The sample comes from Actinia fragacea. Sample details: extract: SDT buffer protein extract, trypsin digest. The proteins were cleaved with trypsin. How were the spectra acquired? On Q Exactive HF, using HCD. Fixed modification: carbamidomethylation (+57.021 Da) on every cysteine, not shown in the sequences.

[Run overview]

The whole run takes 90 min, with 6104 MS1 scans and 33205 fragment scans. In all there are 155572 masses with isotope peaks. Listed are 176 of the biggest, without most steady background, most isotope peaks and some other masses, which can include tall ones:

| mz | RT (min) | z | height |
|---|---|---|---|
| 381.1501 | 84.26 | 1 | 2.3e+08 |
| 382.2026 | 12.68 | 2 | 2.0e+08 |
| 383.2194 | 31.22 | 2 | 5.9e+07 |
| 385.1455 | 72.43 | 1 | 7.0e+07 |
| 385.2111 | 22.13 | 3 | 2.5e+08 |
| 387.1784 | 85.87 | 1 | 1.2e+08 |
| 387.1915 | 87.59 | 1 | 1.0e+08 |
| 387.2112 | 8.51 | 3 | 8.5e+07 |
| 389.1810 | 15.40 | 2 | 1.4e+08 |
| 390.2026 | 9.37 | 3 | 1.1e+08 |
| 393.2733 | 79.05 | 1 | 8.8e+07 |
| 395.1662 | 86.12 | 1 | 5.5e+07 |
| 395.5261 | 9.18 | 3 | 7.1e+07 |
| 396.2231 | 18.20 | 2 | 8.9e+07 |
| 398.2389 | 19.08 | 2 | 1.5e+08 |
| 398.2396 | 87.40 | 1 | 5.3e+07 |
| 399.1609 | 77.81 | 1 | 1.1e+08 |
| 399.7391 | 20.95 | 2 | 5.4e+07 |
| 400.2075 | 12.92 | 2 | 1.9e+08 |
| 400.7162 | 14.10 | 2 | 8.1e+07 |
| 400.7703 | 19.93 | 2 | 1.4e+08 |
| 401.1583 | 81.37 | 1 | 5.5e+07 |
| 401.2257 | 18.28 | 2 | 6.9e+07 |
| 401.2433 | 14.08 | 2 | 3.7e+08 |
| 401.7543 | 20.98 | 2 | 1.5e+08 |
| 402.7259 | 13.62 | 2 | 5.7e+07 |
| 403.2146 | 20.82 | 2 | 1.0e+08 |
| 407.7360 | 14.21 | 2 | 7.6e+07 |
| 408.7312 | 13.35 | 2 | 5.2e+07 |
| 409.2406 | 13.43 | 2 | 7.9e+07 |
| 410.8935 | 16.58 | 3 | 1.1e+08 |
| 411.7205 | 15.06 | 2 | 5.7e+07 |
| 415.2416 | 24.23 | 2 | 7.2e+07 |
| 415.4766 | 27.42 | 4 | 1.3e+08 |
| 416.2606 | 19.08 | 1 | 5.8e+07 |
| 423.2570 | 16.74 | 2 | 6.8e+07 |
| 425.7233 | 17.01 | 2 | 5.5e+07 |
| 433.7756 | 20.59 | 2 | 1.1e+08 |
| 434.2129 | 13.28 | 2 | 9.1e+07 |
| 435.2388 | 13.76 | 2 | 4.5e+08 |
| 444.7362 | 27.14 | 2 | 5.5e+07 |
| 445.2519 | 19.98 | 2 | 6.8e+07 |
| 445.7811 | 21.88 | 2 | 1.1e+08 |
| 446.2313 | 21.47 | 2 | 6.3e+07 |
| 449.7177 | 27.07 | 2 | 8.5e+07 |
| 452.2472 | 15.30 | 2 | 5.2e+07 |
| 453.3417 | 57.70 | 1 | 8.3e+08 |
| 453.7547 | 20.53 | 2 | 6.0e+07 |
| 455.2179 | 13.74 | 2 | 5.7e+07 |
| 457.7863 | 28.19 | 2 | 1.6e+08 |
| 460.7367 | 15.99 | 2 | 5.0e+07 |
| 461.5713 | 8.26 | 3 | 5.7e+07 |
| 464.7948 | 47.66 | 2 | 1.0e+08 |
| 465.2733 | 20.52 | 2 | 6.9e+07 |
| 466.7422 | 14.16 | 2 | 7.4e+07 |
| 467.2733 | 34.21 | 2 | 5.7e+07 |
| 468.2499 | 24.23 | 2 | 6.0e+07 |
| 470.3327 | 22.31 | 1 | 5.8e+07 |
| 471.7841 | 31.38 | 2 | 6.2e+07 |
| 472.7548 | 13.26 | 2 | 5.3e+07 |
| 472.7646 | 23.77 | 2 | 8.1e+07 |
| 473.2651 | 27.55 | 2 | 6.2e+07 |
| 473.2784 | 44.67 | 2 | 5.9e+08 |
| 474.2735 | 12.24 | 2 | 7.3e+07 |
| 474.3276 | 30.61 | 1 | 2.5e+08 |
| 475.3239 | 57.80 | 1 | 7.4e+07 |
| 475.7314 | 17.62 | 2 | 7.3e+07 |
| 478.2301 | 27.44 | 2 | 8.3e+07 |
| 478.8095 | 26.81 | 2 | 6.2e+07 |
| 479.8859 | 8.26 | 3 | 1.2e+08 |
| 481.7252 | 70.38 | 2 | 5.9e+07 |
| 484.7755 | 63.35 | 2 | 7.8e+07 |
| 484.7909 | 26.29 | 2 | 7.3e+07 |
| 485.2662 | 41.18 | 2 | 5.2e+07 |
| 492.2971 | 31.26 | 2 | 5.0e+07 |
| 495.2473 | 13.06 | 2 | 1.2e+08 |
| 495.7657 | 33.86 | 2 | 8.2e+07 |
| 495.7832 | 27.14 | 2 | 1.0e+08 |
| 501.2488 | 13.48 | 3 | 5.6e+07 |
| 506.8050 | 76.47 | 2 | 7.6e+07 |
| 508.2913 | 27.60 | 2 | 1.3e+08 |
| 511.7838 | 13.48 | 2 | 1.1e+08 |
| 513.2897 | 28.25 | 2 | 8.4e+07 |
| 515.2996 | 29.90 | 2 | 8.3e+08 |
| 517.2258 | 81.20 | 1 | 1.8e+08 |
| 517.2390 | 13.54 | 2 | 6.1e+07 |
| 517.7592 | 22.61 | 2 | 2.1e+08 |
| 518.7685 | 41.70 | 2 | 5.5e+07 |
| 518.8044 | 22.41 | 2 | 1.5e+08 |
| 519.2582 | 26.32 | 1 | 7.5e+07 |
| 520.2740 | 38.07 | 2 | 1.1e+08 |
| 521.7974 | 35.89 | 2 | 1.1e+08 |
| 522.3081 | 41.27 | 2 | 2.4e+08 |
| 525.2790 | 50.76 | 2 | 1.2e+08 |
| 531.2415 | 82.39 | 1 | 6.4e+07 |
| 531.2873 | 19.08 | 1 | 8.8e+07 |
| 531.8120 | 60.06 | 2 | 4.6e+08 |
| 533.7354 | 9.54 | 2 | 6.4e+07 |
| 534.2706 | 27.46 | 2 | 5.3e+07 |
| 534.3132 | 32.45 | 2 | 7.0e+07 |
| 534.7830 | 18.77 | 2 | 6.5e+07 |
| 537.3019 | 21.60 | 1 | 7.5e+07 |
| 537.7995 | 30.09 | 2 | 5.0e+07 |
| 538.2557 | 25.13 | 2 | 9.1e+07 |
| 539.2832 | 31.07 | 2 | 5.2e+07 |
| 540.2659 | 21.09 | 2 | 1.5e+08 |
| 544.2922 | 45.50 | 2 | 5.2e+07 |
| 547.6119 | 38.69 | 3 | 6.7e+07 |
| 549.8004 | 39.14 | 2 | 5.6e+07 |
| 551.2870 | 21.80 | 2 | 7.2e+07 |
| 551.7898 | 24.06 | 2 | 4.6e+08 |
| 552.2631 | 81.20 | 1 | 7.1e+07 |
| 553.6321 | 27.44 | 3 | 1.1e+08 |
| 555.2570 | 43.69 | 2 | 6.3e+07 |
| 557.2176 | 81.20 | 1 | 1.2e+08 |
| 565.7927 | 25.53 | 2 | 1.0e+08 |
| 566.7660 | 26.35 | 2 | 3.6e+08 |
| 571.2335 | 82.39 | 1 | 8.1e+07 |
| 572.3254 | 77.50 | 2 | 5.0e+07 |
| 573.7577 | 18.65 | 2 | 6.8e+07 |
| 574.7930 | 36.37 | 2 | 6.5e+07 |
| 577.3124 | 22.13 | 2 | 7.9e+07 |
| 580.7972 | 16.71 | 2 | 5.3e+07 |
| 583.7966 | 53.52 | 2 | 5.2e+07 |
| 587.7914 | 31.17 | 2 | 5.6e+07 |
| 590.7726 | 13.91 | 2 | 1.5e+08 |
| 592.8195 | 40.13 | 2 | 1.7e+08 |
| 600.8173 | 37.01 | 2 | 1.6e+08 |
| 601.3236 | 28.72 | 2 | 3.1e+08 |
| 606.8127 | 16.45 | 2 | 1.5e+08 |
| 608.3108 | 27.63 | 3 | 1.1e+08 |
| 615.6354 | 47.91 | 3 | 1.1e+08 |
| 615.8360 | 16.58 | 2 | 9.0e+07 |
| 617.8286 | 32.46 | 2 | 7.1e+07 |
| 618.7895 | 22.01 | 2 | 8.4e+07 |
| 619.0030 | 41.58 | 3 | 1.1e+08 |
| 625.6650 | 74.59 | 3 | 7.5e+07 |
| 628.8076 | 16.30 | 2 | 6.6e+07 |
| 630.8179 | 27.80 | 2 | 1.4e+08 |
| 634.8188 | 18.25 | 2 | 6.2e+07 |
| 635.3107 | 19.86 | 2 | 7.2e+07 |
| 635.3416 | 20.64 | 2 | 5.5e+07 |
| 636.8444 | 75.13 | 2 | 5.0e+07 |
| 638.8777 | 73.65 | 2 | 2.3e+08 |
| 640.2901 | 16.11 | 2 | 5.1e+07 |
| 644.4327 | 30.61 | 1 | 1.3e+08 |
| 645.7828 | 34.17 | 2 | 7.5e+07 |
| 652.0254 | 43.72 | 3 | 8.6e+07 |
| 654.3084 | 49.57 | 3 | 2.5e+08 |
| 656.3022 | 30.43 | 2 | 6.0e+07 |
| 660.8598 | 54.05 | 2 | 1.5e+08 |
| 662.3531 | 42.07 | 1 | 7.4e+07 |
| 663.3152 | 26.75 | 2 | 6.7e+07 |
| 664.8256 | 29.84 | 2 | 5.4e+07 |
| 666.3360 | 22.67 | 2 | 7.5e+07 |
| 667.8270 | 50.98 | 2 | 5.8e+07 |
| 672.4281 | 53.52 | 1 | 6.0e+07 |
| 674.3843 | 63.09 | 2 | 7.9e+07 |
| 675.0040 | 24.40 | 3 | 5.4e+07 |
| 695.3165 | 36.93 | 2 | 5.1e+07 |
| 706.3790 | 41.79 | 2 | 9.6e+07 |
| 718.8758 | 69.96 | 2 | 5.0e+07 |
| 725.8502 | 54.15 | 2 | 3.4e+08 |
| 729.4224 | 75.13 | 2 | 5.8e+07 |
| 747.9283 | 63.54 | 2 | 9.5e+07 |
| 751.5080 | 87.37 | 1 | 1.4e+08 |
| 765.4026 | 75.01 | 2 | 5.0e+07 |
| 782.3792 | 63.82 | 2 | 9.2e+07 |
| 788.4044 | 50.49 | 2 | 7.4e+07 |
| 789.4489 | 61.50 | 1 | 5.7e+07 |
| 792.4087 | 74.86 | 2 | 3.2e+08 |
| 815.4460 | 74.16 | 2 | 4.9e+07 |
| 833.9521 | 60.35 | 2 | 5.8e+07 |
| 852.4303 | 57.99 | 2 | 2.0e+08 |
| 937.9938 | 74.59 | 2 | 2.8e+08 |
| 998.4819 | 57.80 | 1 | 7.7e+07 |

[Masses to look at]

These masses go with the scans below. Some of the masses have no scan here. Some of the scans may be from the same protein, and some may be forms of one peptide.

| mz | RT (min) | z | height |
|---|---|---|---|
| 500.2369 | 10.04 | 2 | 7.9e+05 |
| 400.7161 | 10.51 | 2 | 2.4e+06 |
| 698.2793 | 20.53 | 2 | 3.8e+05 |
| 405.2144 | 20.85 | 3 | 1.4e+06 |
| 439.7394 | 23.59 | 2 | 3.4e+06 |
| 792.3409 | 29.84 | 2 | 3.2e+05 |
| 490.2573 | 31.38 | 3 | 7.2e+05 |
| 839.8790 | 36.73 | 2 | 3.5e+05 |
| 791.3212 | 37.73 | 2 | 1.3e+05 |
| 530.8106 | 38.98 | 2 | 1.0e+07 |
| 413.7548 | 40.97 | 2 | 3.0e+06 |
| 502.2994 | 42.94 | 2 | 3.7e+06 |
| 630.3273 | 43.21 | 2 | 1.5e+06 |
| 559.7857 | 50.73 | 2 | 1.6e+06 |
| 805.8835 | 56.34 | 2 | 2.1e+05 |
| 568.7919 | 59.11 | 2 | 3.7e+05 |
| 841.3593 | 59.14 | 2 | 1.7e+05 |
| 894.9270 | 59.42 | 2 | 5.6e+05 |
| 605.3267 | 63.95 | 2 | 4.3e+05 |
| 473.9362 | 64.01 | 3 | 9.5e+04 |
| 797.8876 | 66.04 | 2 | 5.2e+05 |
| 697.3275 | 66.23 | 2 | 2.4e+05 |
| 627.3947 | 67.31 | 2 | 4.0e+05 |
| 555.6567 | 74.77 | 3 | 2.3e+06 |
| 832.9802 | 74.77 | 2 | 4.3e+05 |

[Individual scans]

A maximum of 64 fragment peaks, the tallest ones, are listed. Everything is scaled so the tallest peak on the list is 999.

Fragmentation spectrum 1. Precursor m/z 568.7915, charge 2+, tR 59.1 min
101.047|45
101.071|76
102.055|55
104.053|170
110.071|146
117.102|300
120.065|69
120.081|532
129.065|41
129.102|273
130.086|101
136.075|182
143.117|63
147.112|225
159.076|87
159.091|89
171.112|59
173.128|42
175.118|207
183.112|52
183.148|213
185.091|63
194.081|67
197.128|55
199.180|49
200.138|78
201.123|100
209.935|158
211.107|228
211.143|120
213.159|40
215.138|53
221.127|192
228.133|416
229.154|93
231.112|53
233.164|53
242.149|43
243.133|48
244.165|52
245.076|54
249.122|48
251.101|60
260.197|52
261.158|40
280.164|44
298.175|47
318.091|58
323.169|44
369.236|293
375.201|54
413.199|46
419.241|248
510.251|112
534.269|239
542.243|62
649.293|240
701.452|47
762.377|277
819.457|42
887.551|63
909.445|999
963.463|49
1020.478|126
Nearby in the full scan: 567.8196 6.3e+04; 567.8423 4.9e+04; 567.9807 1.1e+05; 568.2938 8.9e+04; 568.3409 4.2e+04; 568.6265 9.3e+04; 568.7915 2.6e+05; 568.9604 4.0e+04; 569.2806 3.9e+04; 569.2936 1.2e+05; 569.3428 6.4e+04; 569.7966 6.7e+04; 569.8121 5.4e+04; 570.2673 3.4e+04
First choice: VQFLDDMLR (99%)
Matched peaks: 101.071 is imm(Q) | 104.053 is imm(M) | 120.081 is imm(F) | 175.118 is y1 | 200.138 is a2 | 211.107 is b2-NH3 | 228.133 is b2 | 233.164 is int FL-CO | 261.158 is int FL | 375.201 is b3 | 419.241 is y3 | 510.251 is y8-H2O++ | 534.269 is y4 | 649.293 is y5 | 762.377 is y6 | 909.445 is y7 | 1020.478 is y8-NH3

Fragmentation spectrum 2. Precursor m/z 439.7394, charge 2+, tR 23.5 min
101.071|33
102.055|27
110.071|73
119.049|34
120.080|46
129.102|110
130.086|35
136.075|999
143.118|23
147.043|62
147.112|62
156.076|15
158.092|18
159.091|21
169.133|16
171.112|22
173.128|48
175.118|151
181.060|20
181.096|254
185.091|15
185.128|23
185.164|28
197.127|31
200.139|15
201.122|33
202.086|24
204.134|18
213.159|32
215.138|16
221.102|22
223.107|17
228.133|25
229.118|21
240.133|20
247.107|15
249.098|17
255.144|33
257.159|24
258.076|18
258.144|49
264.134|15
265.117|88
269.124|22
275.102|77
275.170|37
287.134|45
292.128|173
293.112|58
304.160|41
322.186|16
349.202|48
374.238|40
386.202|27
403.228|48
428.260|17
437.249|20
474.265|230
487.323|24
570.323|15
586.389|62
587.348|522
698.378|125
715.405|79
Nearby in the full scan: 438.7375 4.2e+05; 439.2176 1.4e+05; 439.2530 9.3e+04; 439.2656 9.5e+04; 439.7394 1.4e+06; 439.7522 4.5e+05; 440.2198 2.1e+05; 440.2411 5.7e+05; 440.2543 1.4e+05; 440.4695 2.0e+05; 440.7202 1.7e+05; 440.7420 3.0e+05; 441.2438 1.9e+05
First choice: YQIAVER (99%)
Matched peaks: 101.071 is imm(Q) | 102.055 is imm(E) | 136.075 is imm(Y) | 143.118 is int AV-CO | 158.092 is y1-NH3 | 171.112 is int AV | 175.118 is y1 | 185.128 is int IA | 201.122 is int VE-CO | 229.118 is int VE | 264.134 is a2 | 275.102 is b2-NH3 | 287.134 is y2-NH3 | 292.128 is b2 | 304.160 is y2 | 349.202 is y6-H2O++ | 386.202 is y3-NH3 | 403.228 is y3 | 474.265 is y4 | 570.323 is y5-NH3 | 587.348 is y5 | 698.378 is y6-NH3 | 715.405 is y6

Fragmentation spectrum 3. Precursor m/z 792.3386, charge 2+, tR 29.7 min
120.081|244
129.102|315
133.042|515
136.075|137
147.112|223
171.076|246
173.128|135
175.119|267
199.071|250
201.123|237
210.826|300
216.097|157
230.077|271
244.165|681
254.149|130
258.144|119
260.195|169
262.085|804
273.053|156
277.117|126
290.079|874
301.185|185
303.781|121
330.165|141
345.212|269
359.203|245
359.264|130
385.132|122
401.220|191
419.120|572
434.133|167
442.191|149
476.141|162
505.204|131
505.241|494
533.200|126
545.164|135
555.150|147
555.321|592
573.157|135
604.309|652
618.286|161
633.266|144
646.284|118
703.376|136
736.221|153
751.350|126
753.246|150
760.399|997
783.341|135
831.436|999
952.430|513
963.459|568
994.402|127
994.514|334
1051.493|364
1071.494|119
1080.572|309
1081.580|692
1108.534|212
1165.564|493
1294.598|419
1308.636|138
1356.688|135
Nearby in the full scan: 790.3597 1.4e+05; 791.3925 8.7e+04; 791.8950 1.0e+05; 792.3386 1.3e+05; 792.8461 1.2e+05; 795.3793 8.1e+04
First choice: CEEGNYAGVVCTPK (99%)
Matched peaks: 129.102 is y1-H2O | 133.042 is a1 | 136.075 is imm(Y) | 147.112 is y1 | 244.165 is y2 | 262.085 is a2 | 290.079 is b2 | 345.212 is y3 | 419.120 is b3 | 476.141 is b4 | 505.241 is y4 | 573.157 is b5-NH3 | 604.309 is y5 | 703.376 is y6 | 736.221 is b6-NH3 | 753.246 is b6 | 760.399 is y7 | 783.341 is p-H2O++ | 831.436 is y8 | 1108.534 is y10 | 1165.564 is y11 | 1294.598 is y12

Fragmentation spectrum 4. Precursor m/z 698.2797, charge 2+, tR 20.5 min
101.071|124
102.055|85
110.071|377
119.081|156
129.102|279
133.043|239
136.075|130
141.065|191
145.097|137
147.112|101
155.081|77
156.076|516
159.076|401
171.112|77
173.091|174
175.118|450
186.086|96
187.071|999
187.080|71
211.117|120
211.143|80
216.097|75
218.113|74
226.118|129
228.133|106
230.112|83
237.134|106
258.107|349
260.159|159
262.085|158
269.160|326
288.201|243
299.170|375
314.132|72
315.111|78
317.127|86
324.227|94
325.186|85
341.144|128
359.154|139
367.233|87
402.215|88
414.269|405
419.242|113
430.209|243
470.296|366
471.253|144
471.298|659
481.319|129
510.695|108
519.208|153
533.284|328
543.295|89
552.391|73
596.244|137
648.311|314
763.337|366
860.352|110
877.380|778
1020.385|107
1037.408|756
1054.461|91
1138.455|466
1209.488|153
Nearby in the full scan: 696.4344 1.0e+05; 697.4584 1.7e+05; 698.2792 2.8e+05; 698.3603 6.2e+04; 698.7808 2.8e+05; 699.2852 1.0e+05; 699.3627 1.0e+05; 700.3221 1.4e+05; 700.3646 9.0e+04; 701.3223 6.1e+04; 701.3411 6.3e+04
First choice: GEATCNDDNMLR (99%)
Matched peaks: 102.055 is imm(E) | 133.043 is imm(C(cam)) | 145.097 is int AT-CO | 155.081 is int AT-H2O | 159.076 is a2 | 173.091 is int AT | 175.118 is y1 | 187.071 is b2 | 230.112 is a3 | 258.107 is b3 | 262.085 is int TC | 288.201 is y2 | 341.144 is b4-H2O | 359.154 is b4 | 402.215 is y3-NH3 | 419.242 is y3 | 510.695 is y8-NH3++ | 519.208 is y8++ | 533.284 is y4 | 596.244 is y10-H2O++ | 648.311 is y5 | 763.337 is y6 | 860.352 is y7-NH3 | 877.380 is y7 | 1020.385 is y8-NH3 | 1037.408 is y8 | 1138.455 is y9 | 1209.488 is y10

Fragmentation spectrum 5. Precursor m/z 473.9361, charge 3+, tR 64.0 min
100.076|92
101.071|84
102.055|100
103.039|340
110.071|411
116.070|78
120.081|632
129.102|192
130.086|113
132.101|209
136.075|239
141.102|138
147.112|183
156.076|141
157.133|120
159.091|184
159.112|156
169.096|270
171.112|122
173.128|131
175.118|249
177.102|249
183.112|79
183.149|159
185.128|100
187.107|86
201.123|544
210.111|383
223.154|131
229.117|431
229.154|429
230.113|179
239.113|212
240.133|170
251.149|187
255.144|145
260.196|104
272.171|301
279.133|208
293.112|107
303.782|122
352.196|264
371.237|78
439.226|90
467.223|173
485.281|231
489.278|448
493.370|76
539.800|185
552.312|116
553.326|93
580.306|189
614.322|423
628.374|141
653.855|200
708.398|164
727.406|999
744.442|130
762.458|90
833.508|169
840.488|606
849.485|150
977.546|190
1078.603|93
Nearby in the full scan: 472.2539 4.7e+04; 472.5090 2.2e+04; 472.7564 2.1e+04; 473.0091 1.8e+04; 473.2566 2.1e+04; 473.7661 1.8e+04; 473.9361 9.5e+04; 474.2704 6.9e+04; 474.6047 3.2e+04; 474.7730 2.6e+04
First choice: LDITHILENVPR (99%)
Matched peaks: 102.055 is imm(E) | 110.071 is imm(H) | 175.118 is y1 | 201.123 is a2 | 223.154 is int HI-CO | 229.117 is b2 | 239.113 is int TH | 251.149 is int HI | 255.144 is y2-NH3 | 272.171 is y2 | 352.196 is int ITH | 371.237 is y3 | 467.223 is int DITH | 485.281 is y4 | 489.278 is y8++ | 539.800 is y9++ | 552.312 is a5 | 580.306 is b5 | 614.322 is y5 | 653.855 is y11++ | 727.406 is y6 | 840.488 is y7 | 977.546 is y8 | 1078.603 is y9

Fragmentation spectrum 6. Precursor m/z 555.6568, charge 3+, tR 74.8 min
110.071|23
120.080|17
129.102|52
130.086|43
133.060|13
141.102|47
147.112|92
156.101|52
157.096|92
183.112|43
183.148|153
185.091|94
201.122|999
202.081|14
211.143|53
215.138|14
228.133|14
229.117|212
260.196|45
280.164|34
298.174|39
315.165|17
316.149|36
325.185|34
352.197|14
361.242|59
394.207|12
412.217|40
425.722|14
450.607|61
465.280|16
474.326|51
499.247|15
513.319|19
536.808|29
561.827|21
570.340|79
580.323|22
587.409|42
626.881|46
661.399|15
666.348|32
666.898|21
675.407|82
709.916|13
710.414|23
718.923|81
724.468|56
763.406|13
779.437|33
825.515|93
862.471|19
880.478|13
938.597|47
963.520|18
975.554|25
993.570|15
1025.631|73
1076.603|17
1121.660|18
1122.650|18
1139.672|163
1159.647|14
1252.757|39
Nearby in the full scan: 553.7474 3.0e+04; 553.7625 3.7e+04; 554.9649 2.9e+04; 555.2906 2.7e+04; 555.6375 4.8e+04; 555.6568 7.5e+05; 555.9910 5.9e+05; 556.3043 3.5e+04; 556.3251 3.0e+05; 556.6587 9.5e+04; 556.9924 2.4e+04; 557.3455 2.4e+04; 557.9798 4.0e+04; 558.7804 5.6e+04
First choice: DISPINSLTHLLTLK (99%)
Matched peaks: 110.071 is imm(H) | 129.102 is y1-H2O | 130.086 is y1-NH3 | 147.112 is y1 | 157.096 is int SP-CO | 183.148 is int PI-CO | 185.091 is int SP | 201.122 is a2 | 202.081 is int NS | 211.143 is int PI | 215.138 is int LT | 228.133 is int IN | 229.117 is b2 | 260.196 is y2 | 280.164 is int ISP-H2O | 298.174 is int ISP | 315.165 is int INS | 316.149 is b3 | 325.185 is int PIN | 352.197 is int LTH | 361.242 is y3 | 412.217 is int SPIN | 450.607 is y12+++ | 465.280 is int LTHL | 474.326 is y4 | 513.319 is y9++ | 561.827 is y10-NH3++ | 570.340 is y10++ | 587.409 is y5 | 626.881 is y11++ | 666.898 is y12-NH3++ | 675.407 is y12++ | 709.916 is y13-H2O++ | 710.414 is y13-NH3++ | 718.923 is y13++ | 724.468 is y6 | 825.515 is y7 | 938.597 is y8 | 1025.631 is y9 | 1121.660 is y10-H2O | 1122.650 is y10-NH3 | 1139.672 is y10 | 1252.757 is y11

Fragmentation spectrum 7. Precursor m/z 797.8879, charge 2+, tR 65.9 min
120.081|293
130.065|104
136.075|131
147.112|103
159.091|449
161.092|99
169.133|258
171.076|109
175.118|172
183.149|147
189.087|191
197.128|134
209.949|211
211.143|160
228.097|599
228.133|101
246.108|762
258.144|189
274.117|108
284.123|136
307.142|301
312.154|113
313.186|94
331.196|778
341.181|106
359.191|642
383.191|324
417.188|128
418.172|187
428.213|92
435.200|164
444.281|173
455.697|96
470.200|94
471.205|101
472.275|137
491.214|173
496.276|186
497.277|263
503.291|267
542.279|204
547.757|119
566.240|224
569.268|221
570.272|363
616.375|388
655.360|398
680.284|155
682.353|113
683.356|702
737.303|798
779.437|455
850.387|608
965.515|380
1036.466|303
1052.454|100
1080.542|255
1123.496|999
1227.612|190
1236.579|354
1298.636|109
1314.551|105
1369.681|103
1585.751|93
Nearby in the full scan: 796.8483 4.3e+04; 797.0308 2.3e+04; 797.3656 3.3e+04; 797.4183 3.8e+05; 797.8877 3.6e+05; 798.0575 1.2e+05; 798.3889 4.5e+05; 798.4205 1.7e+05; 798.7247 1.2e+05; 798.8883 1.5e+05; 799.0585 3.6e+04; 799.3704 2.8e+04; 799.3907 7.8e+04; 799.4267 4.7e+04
First choice: TSGLISWLGNMQCK (99%)
Matched peaks: 147.112 is y1 | 159.091 is imm(W) | 161.092 is a2 | 171.076 is b2-H2O | 189.087 is b2 | 228.097 is b3-H2O | 246.108 is b3 | 258.144 is int SGL | 274.117 is int SW | 307.142 is y2 | 331.196 is a4 | 341.181 is b4-H2O | 359.191 is b4 | 417.188 is y7-NH3++ | 418.172 is y3-NH3 | 435.200 is y3 | 444.281 is a5 | 472.275 is b5 | 566.240 is y4 | 680.284 is y5 | 737.303 is y6 | 850.387 is y7 | 1036.466 is y8 | 1123.496 is y9 | 1236.579 is y10

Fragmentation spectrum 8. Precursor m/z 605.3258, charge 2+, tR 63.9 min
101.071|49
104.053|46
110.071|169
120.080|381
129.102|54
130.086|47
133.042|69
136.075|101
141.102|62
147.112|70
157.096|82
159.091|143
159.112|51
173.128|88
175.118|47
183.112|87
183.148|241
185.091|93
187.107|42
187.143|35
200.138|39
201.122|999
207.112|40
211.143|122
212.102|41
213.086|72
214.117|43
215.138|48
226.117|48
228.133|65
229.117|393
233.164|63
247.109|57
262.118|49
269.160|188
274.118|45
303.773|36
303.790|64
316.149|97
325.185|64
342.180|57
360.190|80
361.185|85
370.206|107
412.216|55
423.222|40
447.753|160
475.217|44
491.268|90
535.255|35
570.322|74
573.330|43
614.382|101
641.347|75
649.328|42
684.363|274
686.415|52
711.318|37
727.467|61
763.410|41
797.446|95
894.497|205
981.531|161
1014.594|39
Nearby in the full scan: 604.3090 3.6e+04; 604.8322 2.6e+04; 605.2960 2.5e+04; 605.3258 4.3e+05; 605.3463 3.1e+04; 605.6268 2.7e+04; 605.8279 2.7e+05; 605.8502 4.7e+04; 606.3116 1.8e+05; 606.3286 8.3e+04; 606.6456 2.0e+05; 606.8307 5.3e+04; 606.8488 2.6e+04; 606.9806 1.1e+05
Compared with scan 6, this peptide measures about 455.31 Da lighter. The peaks in common include that scan's b2 and b3. Shifted by that mass: scan 6's y6 to 269.160 (y2 here), y7 to 370.206 (y3 here), y9 to 570.322 (y5 here), y10 to 684.363 (y6 here), y11 to 797.446 (y7 here).
First choice: DISPINSLTHL (99%)
Matched peaks: 110.071 is imm(H) | 157.096 is int SP-CO | 183.148 is int PI-CO | 185.091 is int SP | 187.143 is int LT-CO | 200.138 is int IN-CO | 201.122 is a2 | 211.143 is int PI | 215.138 is int LT | 228.133 is int IN | 229.117 is b2 | 269.160 is y2 | 316.149 is b3 | 325.185 is int PIN | 370.206 is y3 | 412.216 is int SPIN | 447.753 is y8++ | 491.268 is y9++ | 570.322 is y5 | 684.363 is y6 | 797.446 is y7 | 894.497 is y8 | 981.531 is y9

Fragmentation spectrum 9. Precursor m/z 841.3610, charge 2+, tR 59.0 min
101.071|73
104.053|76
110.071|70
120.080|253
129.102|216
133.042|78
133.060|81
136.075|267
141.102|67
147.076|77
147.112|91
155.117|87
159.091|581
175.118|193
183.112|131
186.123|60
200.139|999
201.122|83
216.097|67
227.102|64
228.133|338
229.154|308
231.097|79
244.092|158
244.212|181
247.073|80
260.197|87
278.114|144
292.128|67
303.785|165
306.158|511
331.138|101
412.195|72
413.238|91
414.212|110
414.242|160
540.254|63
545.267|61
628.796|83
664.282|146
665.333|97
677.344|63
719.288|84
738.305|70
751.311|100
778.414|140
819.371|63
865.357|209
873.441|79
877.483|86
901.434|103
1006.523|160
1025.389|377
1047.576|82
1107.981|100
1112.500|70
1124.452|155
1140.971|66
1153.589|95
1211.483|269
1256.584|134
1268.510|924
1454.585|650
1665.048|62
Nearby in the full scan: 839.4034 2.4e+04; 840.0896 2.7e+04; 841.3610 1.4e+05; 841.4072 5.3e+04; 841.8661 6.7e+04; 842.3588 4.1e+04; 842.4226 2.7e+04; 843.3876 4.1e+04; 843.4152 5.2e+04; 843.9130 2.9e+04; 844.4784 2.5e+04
First choice: NIWGSVCNSGWDMR (99%)
Matched peaks: 104.053 is imm(M) | 133.042 is imm(C(cam)) | 159.091 is imm(W) | 175.118 is y1 | 200.139 is a2 | 228.133 is b2 | 247.073 is int DM | 306.158 is y2 | 331.138 is int WGS | 414.212 is b3 | 540.254 is b5-H2O | 664.282 is y5 | 719.288 is y12-NH3++ | 751.311 is y6 | 865.357 is y7 | 1025.389 is y8 | 1124.452 is y9 | 1211.483 is y10 | 1268.510 is y11 | 1454.585 is y12

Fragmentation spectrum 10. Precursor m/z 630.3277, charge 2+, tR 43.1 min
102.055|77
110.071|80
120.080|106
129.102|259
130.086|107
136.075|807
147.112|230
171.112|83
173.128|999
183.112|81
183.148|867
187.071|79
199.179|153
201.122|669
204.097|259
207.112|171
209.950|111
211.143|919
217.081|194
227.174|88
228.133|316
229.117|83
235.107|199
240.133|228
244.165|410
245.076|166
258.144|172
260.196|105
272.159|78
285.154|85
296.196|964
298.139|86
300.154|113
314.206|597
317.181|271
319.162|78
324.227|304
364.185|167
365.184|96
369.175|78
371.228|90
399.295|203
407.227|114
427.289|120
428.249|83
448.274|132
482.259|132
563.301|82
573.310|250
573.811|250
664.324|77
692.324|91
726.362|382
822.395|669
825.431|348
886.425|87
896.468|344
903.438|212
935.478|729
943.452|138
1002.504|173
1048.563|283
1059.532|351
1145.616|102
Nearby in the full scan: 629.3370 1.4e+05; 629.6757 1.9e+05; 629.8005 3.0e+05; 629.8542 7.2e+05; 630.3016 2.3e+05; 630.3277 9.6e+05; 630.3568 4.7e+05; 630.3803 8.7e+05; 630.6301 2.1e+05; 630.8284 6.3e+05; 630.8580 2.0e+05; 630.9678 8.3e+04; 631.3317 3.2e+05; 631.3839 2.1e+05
First choice: SIYAVYDSTIK (99%)
Matched peaks: 129.102 is y1-H2O | 130.086 is y1-NH3 | 136.075 is imm(Y) | 147.112 is y1 | 173.128 is a2 | 183.112 is b2-H2O | 201.122 is b2 | 260.196 is y2 | 364.185 is b3 | 448.274 is y4 | 563.301 is y5 | 726.362 is y6 | 825.431 is y7 | 896.468 is y8 | 1059.532 is y9
Apparently also in the isolation window: IPIIGTEQYPK/2 at m/z 629.85, with 211.143 is b2 | 244.165 is y2 | 324.227 is b3 | 407.227 is y3 | 664.324 is y5 | 822.395 is y7 | 935.478 is y8 | 1048.563 is y9 | 1145.616 is y10

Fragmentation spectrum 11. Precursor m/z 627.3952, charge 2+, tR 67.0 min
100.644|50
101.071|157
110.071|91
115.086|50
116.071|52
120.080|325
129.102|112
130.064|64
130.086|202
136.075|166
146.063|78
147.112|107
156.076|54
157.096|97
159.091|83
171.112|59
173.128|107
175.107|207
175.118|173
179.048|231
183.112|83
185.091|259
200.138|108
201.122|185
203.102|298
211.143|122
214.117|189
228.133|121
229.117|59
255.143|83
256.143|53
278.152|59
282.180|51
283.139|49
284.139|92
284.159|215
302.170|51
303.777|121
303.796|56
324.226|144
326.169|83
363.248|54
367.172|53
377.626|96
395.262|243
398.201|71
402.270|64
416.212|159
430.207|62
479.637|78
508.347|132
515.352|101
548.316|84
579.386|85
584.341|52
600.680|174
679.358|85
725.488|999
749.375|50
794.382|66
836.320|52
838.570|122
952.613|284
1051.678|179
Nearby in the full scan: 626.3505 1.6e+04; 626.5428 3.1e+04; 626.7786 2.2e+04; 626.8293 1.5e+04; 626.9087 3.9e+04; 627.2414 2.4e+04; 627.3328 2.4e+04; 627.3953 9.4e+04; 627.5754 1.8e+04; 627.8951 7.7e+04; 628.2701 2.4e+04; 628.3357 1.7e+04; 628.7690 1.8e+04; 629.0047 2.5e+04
First choice: TTVNIPLLALAK (99%)
Matched peaks: 129.102 is y1-H2O | 130.086 is y1-NH3 | 147.112 is y1 | 175.107 is a2 | 185.091 is b2-H2O | 200.138 is y2-H2O | 201.122 is y2-NH3 | 203.102 is b2 | 211.143 is int IP | 214.117 is int VN | 228.133 is int NI | 284.159 is b3-H2O | 302.170 is b3 | 324.226 is int IPL | 363.248 is y7++ | 395.262 is int PLLA | 398.201 is b4-H2O | 402.270 is y4 | 416.212 is b4 | 508.347 is int PLLAL | 515.352 is y5 | 579.386 is int PLLALA | 725.488 is y7 | 838.570 is y8 | 952.613 is y9 | 1051.678 is y10

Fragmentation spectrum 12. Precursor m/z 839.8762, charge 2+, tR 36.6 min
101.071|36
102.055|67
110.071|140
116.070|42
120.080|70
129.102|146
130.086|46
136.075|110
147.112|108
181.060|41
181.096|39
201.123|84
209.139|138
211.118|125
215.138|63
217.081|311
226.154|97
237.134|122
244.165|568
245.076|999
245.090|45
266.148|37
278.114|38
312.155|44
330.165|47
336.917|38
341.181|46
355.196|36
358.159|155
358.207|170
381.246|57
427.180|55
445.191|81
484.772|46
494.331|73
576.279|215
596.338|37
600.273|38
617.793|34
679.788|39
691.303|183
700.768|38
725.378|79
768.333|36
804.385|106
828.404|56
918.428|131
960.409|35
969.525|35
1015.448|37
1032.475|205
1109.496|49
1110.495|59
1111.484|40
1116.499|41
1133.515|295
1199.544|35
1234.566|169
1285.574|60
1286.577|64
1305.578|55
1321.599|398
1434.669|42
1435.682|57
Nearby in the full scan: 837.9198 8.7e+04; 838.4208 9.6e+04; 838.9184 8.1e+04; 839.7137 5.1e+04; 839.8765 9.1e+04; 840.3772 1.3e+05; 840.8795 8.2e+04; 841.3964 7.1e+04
First choice: DEISTTNNLDSMNPK (90%)
Matched peaks: 102.055 is imm(E) | 129.102 is y1-H2O | 130.086 is y1-NH3 | 147.112 is y1 | 201.123 is int IS | 217.081 is a2 | 226.154 is y2-H2O | 244.165 is y2 | 245.076 is b2 | 330.165 is a3 | 341.181 is y3-NH3 | 358.159 is b3 | 358.207 is y3 | 427.180 is b4-H2O | 445.191 is b4 | 576.279 is y5 | 617.793 is y11++ | 691.303 is y6 | 804.385 is y7 | 918.428 is y8 | 1015.448 is y9-NH3 | 1032.475 is y9 | 1116.499 is y10-NH3 | 1133.515 is y10 | 1234.566 is y11 | 1321.599 is y12

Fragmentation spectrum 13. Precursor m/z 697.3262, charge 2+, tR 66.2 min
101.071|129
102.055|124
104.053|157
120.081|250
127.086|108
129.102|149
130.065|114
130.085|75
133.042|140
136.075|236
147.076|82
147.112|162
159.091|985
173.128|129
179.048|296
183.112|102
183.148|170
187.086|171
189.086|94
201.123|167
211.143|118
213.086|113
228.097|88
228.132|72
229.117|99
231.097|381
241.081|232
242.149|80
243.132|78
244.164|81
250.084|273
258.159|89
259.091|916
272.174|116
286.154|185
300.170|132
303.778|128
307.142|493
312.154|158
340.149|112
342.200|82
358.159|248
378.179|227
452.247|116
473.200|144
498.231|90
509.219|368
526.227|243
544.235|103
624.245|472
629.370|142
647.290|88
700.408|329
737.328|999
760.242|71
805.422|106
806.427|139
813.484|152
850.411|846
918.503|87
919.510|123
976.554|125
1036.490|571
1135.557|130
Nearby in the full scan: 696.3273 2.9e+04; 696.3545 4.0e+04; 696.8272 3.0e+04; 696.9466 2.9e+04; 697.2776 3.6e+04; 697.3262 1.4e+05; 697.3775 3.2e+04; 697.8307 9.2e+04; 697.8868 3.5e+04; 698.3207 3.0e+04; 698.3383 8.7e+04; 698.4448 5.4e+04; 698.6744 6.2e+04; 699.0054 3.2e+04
First choice: EEVWLLDMACK (99%)
Matched peaks: 102.055 is a1 | 104.053 is imm(M) | 129.102 is y1-H2O | 130.085 is y1-NH3 | 133.042 is imm(C(cam)) | 147.112 is y1 | 159.091 is imm(W) | 201.123 is int EV-CO | 229.117 is int EV | 231.097 is a2 | 241.081 is b2-H2O | 258.159 is int VW-CO | 259.091 is b2 | 272.174 is int WL-CO | 286.154 is int VW | 300.170 is int WL | 307.142 is y2 | 340.149 is b3-H2O | 342.200 is int LLD | 358.159 is b3 | 378.179 is y3 | 509.219 is y4 | 526.227 is b4-H2O | 544.235 is b4 | 624.245 is y5 | 737.328 is y6 | 850.411 is y7 | 1036.490 is y8 | 1135.557 is y9

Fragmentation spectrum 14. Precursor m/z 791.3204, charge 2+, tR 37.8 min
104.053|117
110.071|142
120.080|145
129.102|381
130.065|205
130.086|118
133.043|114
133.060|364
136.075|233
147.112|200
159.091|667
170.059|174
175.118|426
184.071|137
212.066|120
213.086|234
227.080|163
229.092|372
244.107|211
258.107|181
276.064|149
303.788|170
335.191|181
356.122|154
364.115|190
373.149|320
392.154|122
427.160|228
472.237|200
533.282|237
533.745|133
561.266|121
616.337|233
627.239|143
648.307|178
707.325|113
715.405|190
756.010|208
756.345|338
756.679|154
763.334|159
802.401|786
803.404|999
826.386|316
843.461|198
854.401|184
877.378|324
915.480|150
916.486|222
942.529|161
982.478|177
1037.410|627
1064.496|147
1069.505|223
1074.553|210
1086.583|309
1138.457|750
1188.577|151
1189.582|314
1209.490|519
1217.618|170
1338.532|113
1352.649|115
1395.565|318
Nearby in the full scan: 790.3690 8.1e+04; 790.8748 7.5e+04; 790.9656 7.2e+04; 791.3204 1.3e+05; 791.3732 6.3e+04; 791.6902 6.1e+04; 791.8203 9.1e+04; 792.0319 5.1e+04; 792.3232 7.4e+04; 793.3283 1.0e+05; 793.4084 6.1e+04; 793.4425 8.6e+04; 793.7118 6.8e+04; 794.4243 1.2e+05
Relative to scan 4, the neutral mass is about 186.08 Da heavier. Shared peaks include that scan's y1, y4, y5, y6, y7, y8, y9 and y10. Shifted by that mass: scan 4's b2 to 373.149 (b3 here).
First choice: WGEATCNDDNMLR (99%)
Matched peaks: 104.053 is imm(M) | 133.043 is imm(C(cam)) | 159.091 is imm(W) | 175.118 is y1 | 244.107 is b2 | 258.107 is int GEA | 373.149 is b3 | 533.282 is y4 | 648.307 is y5 | 763.334 is y6 | 877.378 is y7 | 1037.410 is y8 | 1138.457 is y9 | 1209.490 is y10 | 1338.532 is y11 | 1395.565 is y12

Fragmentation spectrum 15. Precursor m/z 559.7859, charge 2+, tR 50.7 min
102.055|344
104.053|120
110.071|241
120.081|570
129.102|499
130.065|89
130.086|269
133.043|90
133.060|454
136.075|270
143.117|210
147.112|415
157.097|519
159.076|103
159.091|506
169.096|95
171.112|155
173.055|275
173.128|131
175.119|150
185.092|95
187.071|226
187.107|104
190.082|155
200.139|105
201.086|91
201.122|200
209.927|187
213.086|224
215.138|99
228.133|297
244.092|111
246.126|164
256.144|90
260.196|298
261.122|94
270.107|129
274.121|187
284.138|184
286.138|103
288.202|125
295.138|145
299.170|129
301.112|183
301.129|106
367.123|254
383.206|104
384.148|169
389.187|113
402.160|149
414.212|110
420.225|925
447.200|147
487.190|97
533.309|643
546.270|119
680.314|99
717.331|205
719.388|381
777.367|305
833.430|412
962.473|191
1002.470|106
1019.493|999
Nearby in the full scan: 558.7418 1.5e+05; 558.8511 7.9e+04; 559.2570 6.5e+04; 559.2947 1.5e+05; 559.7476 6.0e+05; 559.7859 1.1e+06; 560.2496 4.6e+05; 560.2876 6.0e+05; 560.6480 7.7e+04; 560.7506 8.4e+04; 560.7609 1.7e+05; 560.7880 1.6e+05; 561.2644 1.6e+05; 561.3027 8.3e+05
First choice: VGENWLCLK (99%)
Matched peaks: 102.055 is imm(E) | 129.102 is a2 | 130.086 is y1-NH3 | 133.043 is imm(C(cam)) | 147.112 is y1 | 157.097 is b2 | 159.076 is int GE-CO | 159.091 is imm(W) | 187.071 is int GE | 244.092 is int EN | 246.126 is int LC-CO | 260.196 is y2 | 274.121 is int LC | 286.138 is b3 | 301.112 is int GEN | 301.129 is int NW | 414.212 is int NWL | 420.225 is y3 | 487.190 is int GENW | 533.309 is y4 | 719.388 is y5 | 833.430 is y6 | 962.473 is y7 | 1002.470 is y8-NH3 | 1019.493 is y8

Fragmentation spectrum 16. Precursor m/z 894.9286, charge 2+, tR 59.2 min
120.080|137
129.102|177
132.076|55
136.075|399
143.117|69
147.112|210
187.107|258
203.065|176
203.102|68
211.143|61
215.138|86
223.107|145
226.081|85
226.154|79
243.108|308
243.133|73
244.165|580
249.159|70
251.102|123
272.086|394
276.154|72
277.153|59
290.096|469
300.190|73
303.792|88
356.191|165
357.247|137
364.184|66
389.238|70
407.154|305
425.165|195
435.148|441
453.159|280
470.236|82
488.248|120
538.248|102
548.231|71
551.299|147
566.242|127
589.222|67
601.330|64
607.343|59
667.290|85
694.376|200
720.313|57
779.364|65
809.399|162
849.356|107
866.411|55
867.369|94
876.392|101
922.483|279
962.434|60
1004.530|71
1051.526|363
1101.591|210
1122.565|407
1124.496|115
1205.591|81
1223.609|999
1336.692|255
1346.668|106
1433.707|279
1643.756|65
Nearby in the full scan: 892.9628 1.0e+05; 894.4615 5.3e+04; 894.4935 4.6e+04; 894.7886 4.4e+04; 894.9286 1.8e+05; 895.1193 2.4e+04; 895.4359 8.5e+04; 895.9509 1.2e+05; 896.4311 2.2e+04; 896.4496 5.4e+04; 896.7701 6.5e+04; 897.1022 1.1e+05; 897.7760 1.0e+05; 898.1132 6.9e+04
First choice: SDSYITAEIDSSYLPK (99%)
Matched peaks: 129.102 is y1-H2O | 136.075 is imm(Y) | 147.112 is y1 | 203.065 is b2 | 211.143 is int LP | 215.138 is int IT | 223.107 is int SY-CO | 226.154 is y2-H2O | 243.133 is int EI | 244.165 is y2 | 249.159 is int YI-CO | 251.102 is int SY | 272.086 is b3-H2O | 277.153 is int YI | 290.096 is b3 | 357.247 is y3 | 364.184 is int SYI | 425.165 is a4 | 435.148 is b4-H2O | 453.159 is b4 | 538.248 is a5 | 548.231 is b5-H2O | 566.242 is b5 | 607.343 is y5 | 667.290 is b6 | 694.376 is y6 | 720.313 is b7-H2O | 809.399 is y7 | 849.356 is b8-H2O | 867.369 is b8 | 922.483 is y8 | 962.434 is b9-H2O | 1051.526 is y9 | 1122.565 is y10 | 1205.591 is y11-H2O | 1223.609 is y11 | 1336.692 is y12

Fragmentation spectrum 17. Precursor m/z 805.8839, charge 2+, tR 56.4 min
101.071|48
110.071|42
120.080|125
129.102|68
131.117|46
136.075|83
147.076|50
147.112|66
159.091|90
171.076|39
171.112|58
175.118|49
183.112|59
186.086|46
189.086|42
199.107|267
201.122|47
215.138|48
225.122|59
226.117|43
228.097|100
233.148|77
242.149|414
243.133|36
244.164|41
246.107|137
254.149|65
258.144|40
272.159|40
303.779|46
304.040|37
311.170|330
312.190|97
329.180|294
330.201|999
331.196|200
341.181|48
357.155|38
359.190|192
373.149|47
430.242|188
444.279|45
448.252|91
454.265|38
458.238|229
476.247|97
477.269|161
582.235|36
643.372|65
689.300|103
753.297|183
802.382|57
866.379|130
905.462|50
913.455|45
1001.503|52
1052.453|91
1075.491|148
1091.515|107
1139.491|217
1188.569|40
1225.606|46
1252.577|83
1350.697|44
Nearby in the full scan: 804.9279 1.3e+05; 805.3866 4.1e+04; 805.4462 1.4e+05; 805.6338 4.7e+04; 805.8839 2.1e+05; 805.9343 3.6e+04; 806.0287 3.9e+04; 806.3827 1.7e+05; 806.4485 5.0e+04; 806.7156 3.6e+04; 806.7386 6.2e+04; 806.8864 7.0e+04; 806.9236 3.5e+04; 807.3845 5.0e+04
Compared with scan 7, this peptide measures about 15.99 Da heavier. Recurring here: that scan's b2, b3, b4 and y1. Moved by the same mass: that scan's y4 to 582.235, y6 to 753.297, y7 to 866.379, y8 to 1052.453, y9 to 1139.491.
First choice: TSGLISWLGNM(ox)QCK (99%)
Matched peaks: 101.071 is imm(Q) | 129.102 is y1-H2O | 147.112 is y1 | 159.091 is imm(W) | 171.076 is b2-H2O | 189.086 is b2 | 228.097 is b3-H2O | 246.107 is b3 | 258.144 is int SGL | 331.196 is a4 | 341.181 is b4-H2O | 359.190 is b4 | 454.265 is b5-H2O | 582.235 is y4 | 689.300 is y6-CH4SO | 753.297 is y6 | 802.382 is y7-CH4SO | 866.379 is y7 | 1052.453 is y8 | 1075.491 is y9-CH4SO | 1139.491 is y9 | 1188.569 is y10-CH4SO | 1252.577 is y10

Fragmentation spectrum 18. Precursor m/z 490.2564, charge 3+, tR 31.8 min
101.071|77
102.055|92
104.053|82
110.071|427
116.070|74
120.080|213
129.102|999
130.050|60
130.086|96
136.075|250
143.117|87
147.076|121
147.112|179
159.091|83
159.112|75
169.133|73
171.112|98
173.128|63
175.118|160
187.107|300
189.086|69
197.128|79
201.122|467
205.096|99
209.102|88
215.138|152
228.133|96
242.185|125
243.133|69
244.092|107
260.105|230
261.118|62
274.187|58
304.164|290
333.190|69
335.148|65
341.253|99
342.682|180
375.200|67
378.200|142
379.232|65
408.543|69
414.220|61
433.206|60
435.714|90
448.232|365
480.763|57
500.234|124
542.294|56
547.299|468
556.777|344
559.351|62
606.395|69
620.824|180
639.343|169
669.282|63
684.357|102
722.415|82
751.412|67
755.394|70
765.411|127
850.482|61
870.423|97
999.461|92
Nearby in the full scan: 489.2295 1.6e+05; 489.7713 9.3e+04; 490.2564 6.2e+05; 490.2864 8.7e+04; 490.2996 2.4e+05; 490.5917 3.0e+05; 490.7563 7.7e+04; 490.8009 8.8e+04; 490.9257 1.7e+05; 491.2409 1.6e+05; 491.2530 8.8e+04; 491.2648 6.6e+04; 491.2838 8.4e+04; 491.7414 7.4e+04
First choice: DLKLEDAHVICR (99%)
Matched peaks: 102.055 is imm(E) | 110.071 is imm(H) | 175.118 is y1 | 201.122 is a2 | 335.148 is y2 | 342.682 is y5++ | 378.200 is y6++ | 414.220 is y10+++ | 435.714 is y7++ | 448.232 is y3 | 500.234 is y8++ | 547.299 is y4 | 556.777 is y9++ | 620.824 is y10++ | 684.357 is y5 | 755.394 is y6 | 870.423 is y7 | 999.461 is y8

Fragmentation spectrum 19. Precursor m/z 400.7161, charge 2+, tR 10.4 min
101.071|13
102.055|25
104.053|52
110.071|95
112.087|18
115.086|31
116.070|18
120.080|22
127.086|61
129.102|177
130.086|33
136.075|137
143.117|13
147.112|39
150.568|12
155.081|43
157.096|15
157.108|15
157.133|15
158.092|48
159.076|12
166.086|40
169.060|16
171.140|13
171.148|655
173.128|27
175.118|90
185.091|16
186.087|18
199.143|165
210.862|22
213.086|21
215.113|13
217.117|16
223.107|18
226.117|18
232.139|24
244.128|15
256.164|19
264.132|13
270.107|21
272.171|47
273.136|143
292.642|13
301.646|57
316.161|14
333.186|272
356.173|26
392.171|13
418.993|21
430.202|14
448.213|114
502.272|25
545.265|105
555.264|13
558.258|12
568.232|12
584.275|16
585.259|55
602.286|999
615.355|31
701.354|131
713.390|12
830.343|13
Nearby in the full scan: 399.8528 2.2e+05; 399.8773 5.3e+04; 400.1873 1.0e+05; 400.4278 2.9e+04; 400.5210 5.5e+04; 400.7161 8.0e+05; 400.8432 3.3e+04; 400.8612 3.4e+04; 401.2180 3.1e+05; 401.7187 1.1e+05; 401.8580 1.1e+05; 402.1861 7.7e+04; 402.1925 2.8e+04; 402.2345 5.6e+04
First choice: VVGPDTGR (99%)
Matched peaks: 112.087 is imm(R-NH3) | 127.086 is int GP-CO | 129.102 is int VG-CO | 155.081 is int GP | 157.096 is int VG | 157.108 is y1-H2O | 158.092 is y1-NH3 | 159.076 is int TG | 171.148 is a2 | 175.118 is y1 | 185.091 is int PD-CO | 199.143 is b2 | 213.086 is int PD | 215.113 is y2-NH3 | 232.139 is y2 | 256.164 is b3 | 264.132 is y5-H2O++ | 270.107 is int GPD | 273.136 is y5++ | 292.642 is y6-H2O++ | 301.646 is y6++ | 316.161 is y3-NH3 | 333.186 is y3 | 430.202 is y4-H2O | 448.213 is y4 | 545.265 is y5 | 584.275 is y6-H2O | 585.259 is y6-NH3 | 602.286 is y6 | 701.354 is y7

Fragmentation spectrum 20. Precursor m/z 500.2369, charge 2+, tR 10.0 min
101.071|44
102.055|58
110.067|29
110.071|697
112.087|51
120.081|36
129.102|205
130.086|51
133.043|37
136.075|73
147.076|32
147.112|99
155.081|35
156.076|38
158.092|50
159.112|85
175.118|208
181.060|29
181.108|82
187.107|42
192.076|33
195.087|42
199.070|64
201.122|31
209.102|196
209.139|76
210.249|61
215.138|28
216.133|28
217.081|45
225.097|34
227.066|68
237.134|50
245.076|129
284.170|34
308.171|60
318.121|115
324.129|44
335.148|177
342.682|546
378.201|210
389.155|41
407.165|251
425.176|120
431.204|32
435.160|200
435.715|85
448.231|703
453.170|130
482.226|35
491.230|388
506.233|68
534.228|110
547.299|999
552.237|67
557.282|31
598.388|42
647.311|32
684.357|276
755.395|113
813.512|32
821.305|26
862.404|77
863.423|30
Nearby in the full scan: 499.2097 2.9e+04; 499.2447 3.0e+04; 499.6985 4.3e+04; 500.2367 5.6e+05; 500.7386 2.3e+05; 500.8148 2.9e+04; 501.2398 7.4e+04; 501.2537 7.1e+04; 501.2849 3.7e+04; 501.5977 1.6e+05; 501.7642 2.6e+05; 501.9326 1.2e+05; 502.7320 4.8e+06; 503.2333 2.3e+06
Relative to scan 18, this peptide measures about 469.29 Da lighter. Recurring here: scan 18's y2, y3, y4, y5, y5++, y6, y6++ and y7++.
First choice: EDAHVICR (99%)
Matched peaks: 102.055 is a1 | 110.071 is imm(H) | 112.087 is imm(R-NH3) | 133.043 is imm(C(cam)) | 158.092 is y1-NH3 | 175.118 is y1 | 181.108 is int AH-CO | 209.102 is int AH | 209.139 is int HV-CO | 217.081 is a2 | 227.066 is b2-H2O | 237.134 is int HV | 245.076 is b2 | 308.171 is int AHV | 318.121 is y2-NH3 | 324.129 is int DAH | 335.148 is y2 | 342.682 is y5++ | 378.201 is y6++ | 425.176 is a4 | 431.204 is y3-NH3 | 435.160 is b4-H2O | 435.715 is y7++ | 448.231 is y3 | 453.170 is b4 | 491.230 is p-H2O++ | 534.228 is b5-H2O | 547.299 is y4 | 552.237 is b5 | 647.311 is b6-H2O | 684.357 is y5 | 755.395 is y6

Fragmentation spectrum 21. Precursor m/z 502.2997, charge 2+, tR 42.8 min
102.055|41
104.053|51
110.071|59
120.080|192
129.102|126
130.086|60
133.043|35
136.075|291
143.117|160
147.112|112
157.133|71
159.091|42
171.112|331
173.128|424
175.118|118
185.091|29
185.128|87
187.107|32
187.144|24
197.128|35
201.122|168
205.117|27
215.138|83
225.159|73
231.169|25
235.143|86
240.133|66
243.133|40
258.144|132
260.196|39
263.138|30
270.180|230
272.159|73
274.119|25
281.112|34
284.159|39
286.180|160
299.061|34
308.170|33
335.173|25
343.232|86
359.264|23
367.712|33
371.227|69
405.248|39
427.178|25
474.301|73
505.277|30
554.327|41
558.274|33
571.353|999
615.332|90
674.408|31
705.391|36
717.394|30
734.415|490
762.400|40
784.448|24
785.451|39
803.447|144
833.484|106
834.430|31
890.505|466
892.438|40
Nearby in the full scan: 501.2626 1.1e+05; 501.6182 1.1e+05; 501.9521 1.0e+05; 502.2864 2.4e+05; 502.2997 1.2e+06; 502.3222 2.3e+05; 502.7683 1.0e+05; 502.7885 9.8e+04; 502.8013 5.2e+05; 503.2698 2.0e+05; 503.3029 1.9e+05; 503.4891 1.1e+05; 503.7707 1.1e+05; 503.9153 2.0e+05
First choice: IGVYPSVLR (99%)
Matched peaks: 136.075 is imm(Y) | 143.117 is a2 | 171.112 is b2 | 175.118 is y1 | 185.091 is int PS | 187.107 is int SV | 235.143 is int VY-CO | 263.138 is int VY | 270.180 is b3 | 284.159 is int PSV | 286.180 is y5++ | 367.712 is y6++ | 474.301 is y4 | 554.327 is y5-NH3 | 571.353 is y5 | 717.394 is y6-NH3 | 734.415 is y6 | 833.484 is y7 | 890.505 is y8

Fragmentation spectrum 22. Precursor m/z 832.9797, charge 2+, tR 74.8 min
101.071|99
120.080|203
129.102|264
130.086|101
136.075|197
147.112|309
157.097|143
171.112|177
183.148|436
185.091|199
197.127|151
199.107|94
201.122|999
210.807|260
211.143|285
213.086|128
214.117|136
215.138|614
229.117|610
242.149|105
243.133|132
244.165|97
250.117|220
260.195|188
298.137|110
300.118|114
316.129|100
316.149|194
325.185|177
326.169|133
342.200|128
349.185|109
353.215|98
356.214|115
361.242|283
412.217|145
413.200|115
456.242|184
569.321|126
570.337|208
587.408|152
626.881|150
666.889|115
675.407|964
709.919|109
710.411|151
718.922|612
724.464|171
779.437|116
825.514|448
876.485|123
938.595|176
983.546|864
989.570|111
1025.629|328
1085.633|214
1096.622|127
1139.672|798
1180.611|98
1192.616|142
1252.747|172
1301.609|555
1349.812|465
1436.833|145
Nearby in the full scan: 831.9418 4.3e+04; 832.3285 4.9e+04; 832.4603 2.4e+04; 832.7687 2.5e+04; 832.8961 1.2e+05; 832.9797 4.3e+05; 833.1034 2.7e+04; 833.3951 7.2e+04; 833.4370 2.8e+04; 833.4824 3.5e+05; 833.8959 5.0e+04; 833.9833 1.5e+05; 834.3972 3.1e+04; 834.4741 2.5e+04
The same neutral mass as scan 6, in a different charge state and at about the same time. The peaks in common include scan 6's y8, y9, y10, y10++, y11, y11++, y12++ and y13++.
First choice: DISPINSLTHLLTLK (99%)
Matched peaks: 129.102 is y1-H2O | 130.086 is y1-NH3 | 147.112 is y1 | 157.097 is int SP-CO | 183.148 is int PI-CO | 185.091 is int SP | 197.127 is int LT-H2O | 201.122 is a2 | 211.143 is int PI | 215.138 is int LT | 229.117 is b2 | 260.195 is y2 | 298.137 is b3-H2O | 316.149 is b3 | 325.185 is int PIN | 361.242 is y3 | 412.217 is int SPIN | 413.200 is b4 | 570.337 is y10++ | 587.408 is y5 | 626.881 is y11++ | 666.889 is y12-NH3++ | 675.407 is y12++ | 709.919 is y13-H2O++ | 710.411 is y13-NH3++ | 718.922 is y13++ | 724.464 is y6 | 825.514 is y7 | 938.595 is y8 | 1025.629 is y9 | 1139.672 is y10 | 1252.747 is y11 | 1349.812 is y12 | 1436.833 is y13

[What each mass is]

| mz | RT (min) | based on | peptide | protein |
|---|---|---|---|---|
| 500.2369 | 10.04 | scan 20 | EDAHVICR | Deleted in malignant brain tumors 1 protein-like (A0A6P8IHA4) |
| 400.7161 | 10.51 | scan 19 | VVGPDTGR | Tripeptidyl-peptidase 1 (A0A6P8HB33) |
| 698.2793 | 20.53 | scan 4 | GEATCNDDNMLR | Deleted in malignant brain tumors 1 protein-like (A0A6P8IHA4) |
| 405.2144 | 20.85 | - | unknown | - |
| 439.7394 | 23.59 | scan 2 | YQIAVER | Deleted in malignant brain tumors 1 protein-like (A0A6P8IHA4) |
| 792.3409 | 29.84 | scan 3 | CEEGNYAGVVCTPK | Deleted in malignant brain tumors 1 protein-like (A0A6P8IHA4) |
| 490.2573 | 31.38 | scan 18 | DLKLEDAHVICR | Deleted in malignant brain tumors 1 protein-like (A0A6P8IHA4) |
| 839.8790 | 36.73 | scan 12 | DEISTTNNLDSMNPK | Eukaryotic translation initiation factor 3 subunit J (A0A6P8IIF1) |
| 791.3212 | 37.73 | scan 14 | WGEATCNDDNMLR | Deleted in malignant brain tumors 1 protein-like (A0A6P8IHA4) |
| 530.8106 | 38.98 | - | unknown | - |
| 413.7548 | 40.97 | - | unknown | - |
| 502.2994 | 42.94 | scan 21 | IGVYPSVLR | Tripeptidyl-peptidase 1 (A0A6P8HB33) |
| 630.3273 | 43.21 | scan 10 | SIYAVYDSTIK | Lysosome membrane protein 2-like (A0A6P8HPG7) |
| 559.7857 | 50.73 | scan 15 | VGENWLCLK | Uncharacterized protein LOC116306837 (A0A6P8IZ83) |
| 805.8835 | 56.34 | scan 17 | TSGLISWLGNM(ox)QCK | a variant or close relative of Deleted in malignant brain tumors 1 protein-like (A0A6P8IHA4) |
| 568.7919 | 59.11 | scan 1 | VQFLDDMLR | Eukaryotic translation initiation factor 3 subunit J (A0A6P8IIF1) |
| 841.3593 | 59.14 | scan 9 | NIWGSVCNSGWDMR | a variant or close relative of Deleted in malignant brain tumors 1 protein-like (A0A6P8IHA4) |
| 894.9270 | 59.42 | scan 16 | SDSYITAEIDSSYLPK | a variant or close relative of Deleted in malignant brain tumors 1 protein-like (A0A6P8IHA4) |
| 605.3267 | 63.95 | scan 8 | DISPINSLTHL | Leucine-rich repeat-containing protein 23-like (A0A6P8IM28) |
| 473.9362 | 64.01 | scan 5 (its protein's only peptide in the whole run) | LDITHILENVPR | ubiquitinyl hydrolase 1 (A0A6P8H4A9) (rests on one peptide) |
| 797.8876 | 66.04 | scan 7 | TSGLISWLGNMQCK | a variant or close relative of Deleted in malignant brain tumors 1 protein-like (A0A6P8IHA4) |
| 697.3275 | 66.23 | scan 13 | EEVWLLDMACK | Deleted in malignant brain tumors 1 protein-like (A0A6P8IHA4) |
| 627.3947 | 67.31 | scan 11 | TTVNIPLLALAK | Lysosome membrane protein 2-like (A0A6P8HPG7) |
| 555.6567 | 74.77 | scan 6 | DISPINSLTHLLTLK | Leucine-rich repeat-containing protein 23-like (A0A6P8IM28) |
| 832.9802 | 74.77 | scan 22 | DISPINSLTHLLTLK | Leucine-rich repeat-containing protein 23-like (A0A6P8IM28) |

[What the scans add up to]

- Scans 1 and 12: 2 peptides of Eukaryotic translation initiation factor 3 subunit J (LOC116301515, A0A6P8IIF1, Actinia tenebrosa). These scans cover residues 139-153 and 179-187 of its 257 residues.
- Scans 2, 3, 4, 7, 9, 13, 14, 16, 17, 18 and 20: 10 peptides of Deleted in malignant brain tumors 1 protein-like (LOC116301324, A0A6P8IHA4, Actinia tenebrosa) or of its close relatives.
- Scans 6, 8 and 22: 2 peptides of Leucine-rich repeat-containing protein 23-like (LOC116302645, A0A6P8IM28, Actinia tenebrosa). These scans cover residues 91-105 of its 328 residues.
- Scans 10 and 11: 2 peptides of Lysosome membrane protein 2-like (LOC116293645, A0A6P8HPG7, Actinia tenebrosa). These scans cover residues 142-153 and 296-306 of its 514 residues.
- Scans 19 and 21: 2 peptides of Tripeptidyl-peptidase 1 (LOC116287345, A0A6P8HB33, Actinia tenebrosa). These scans cover residues 215-223 and 275-282 of its 569 residues.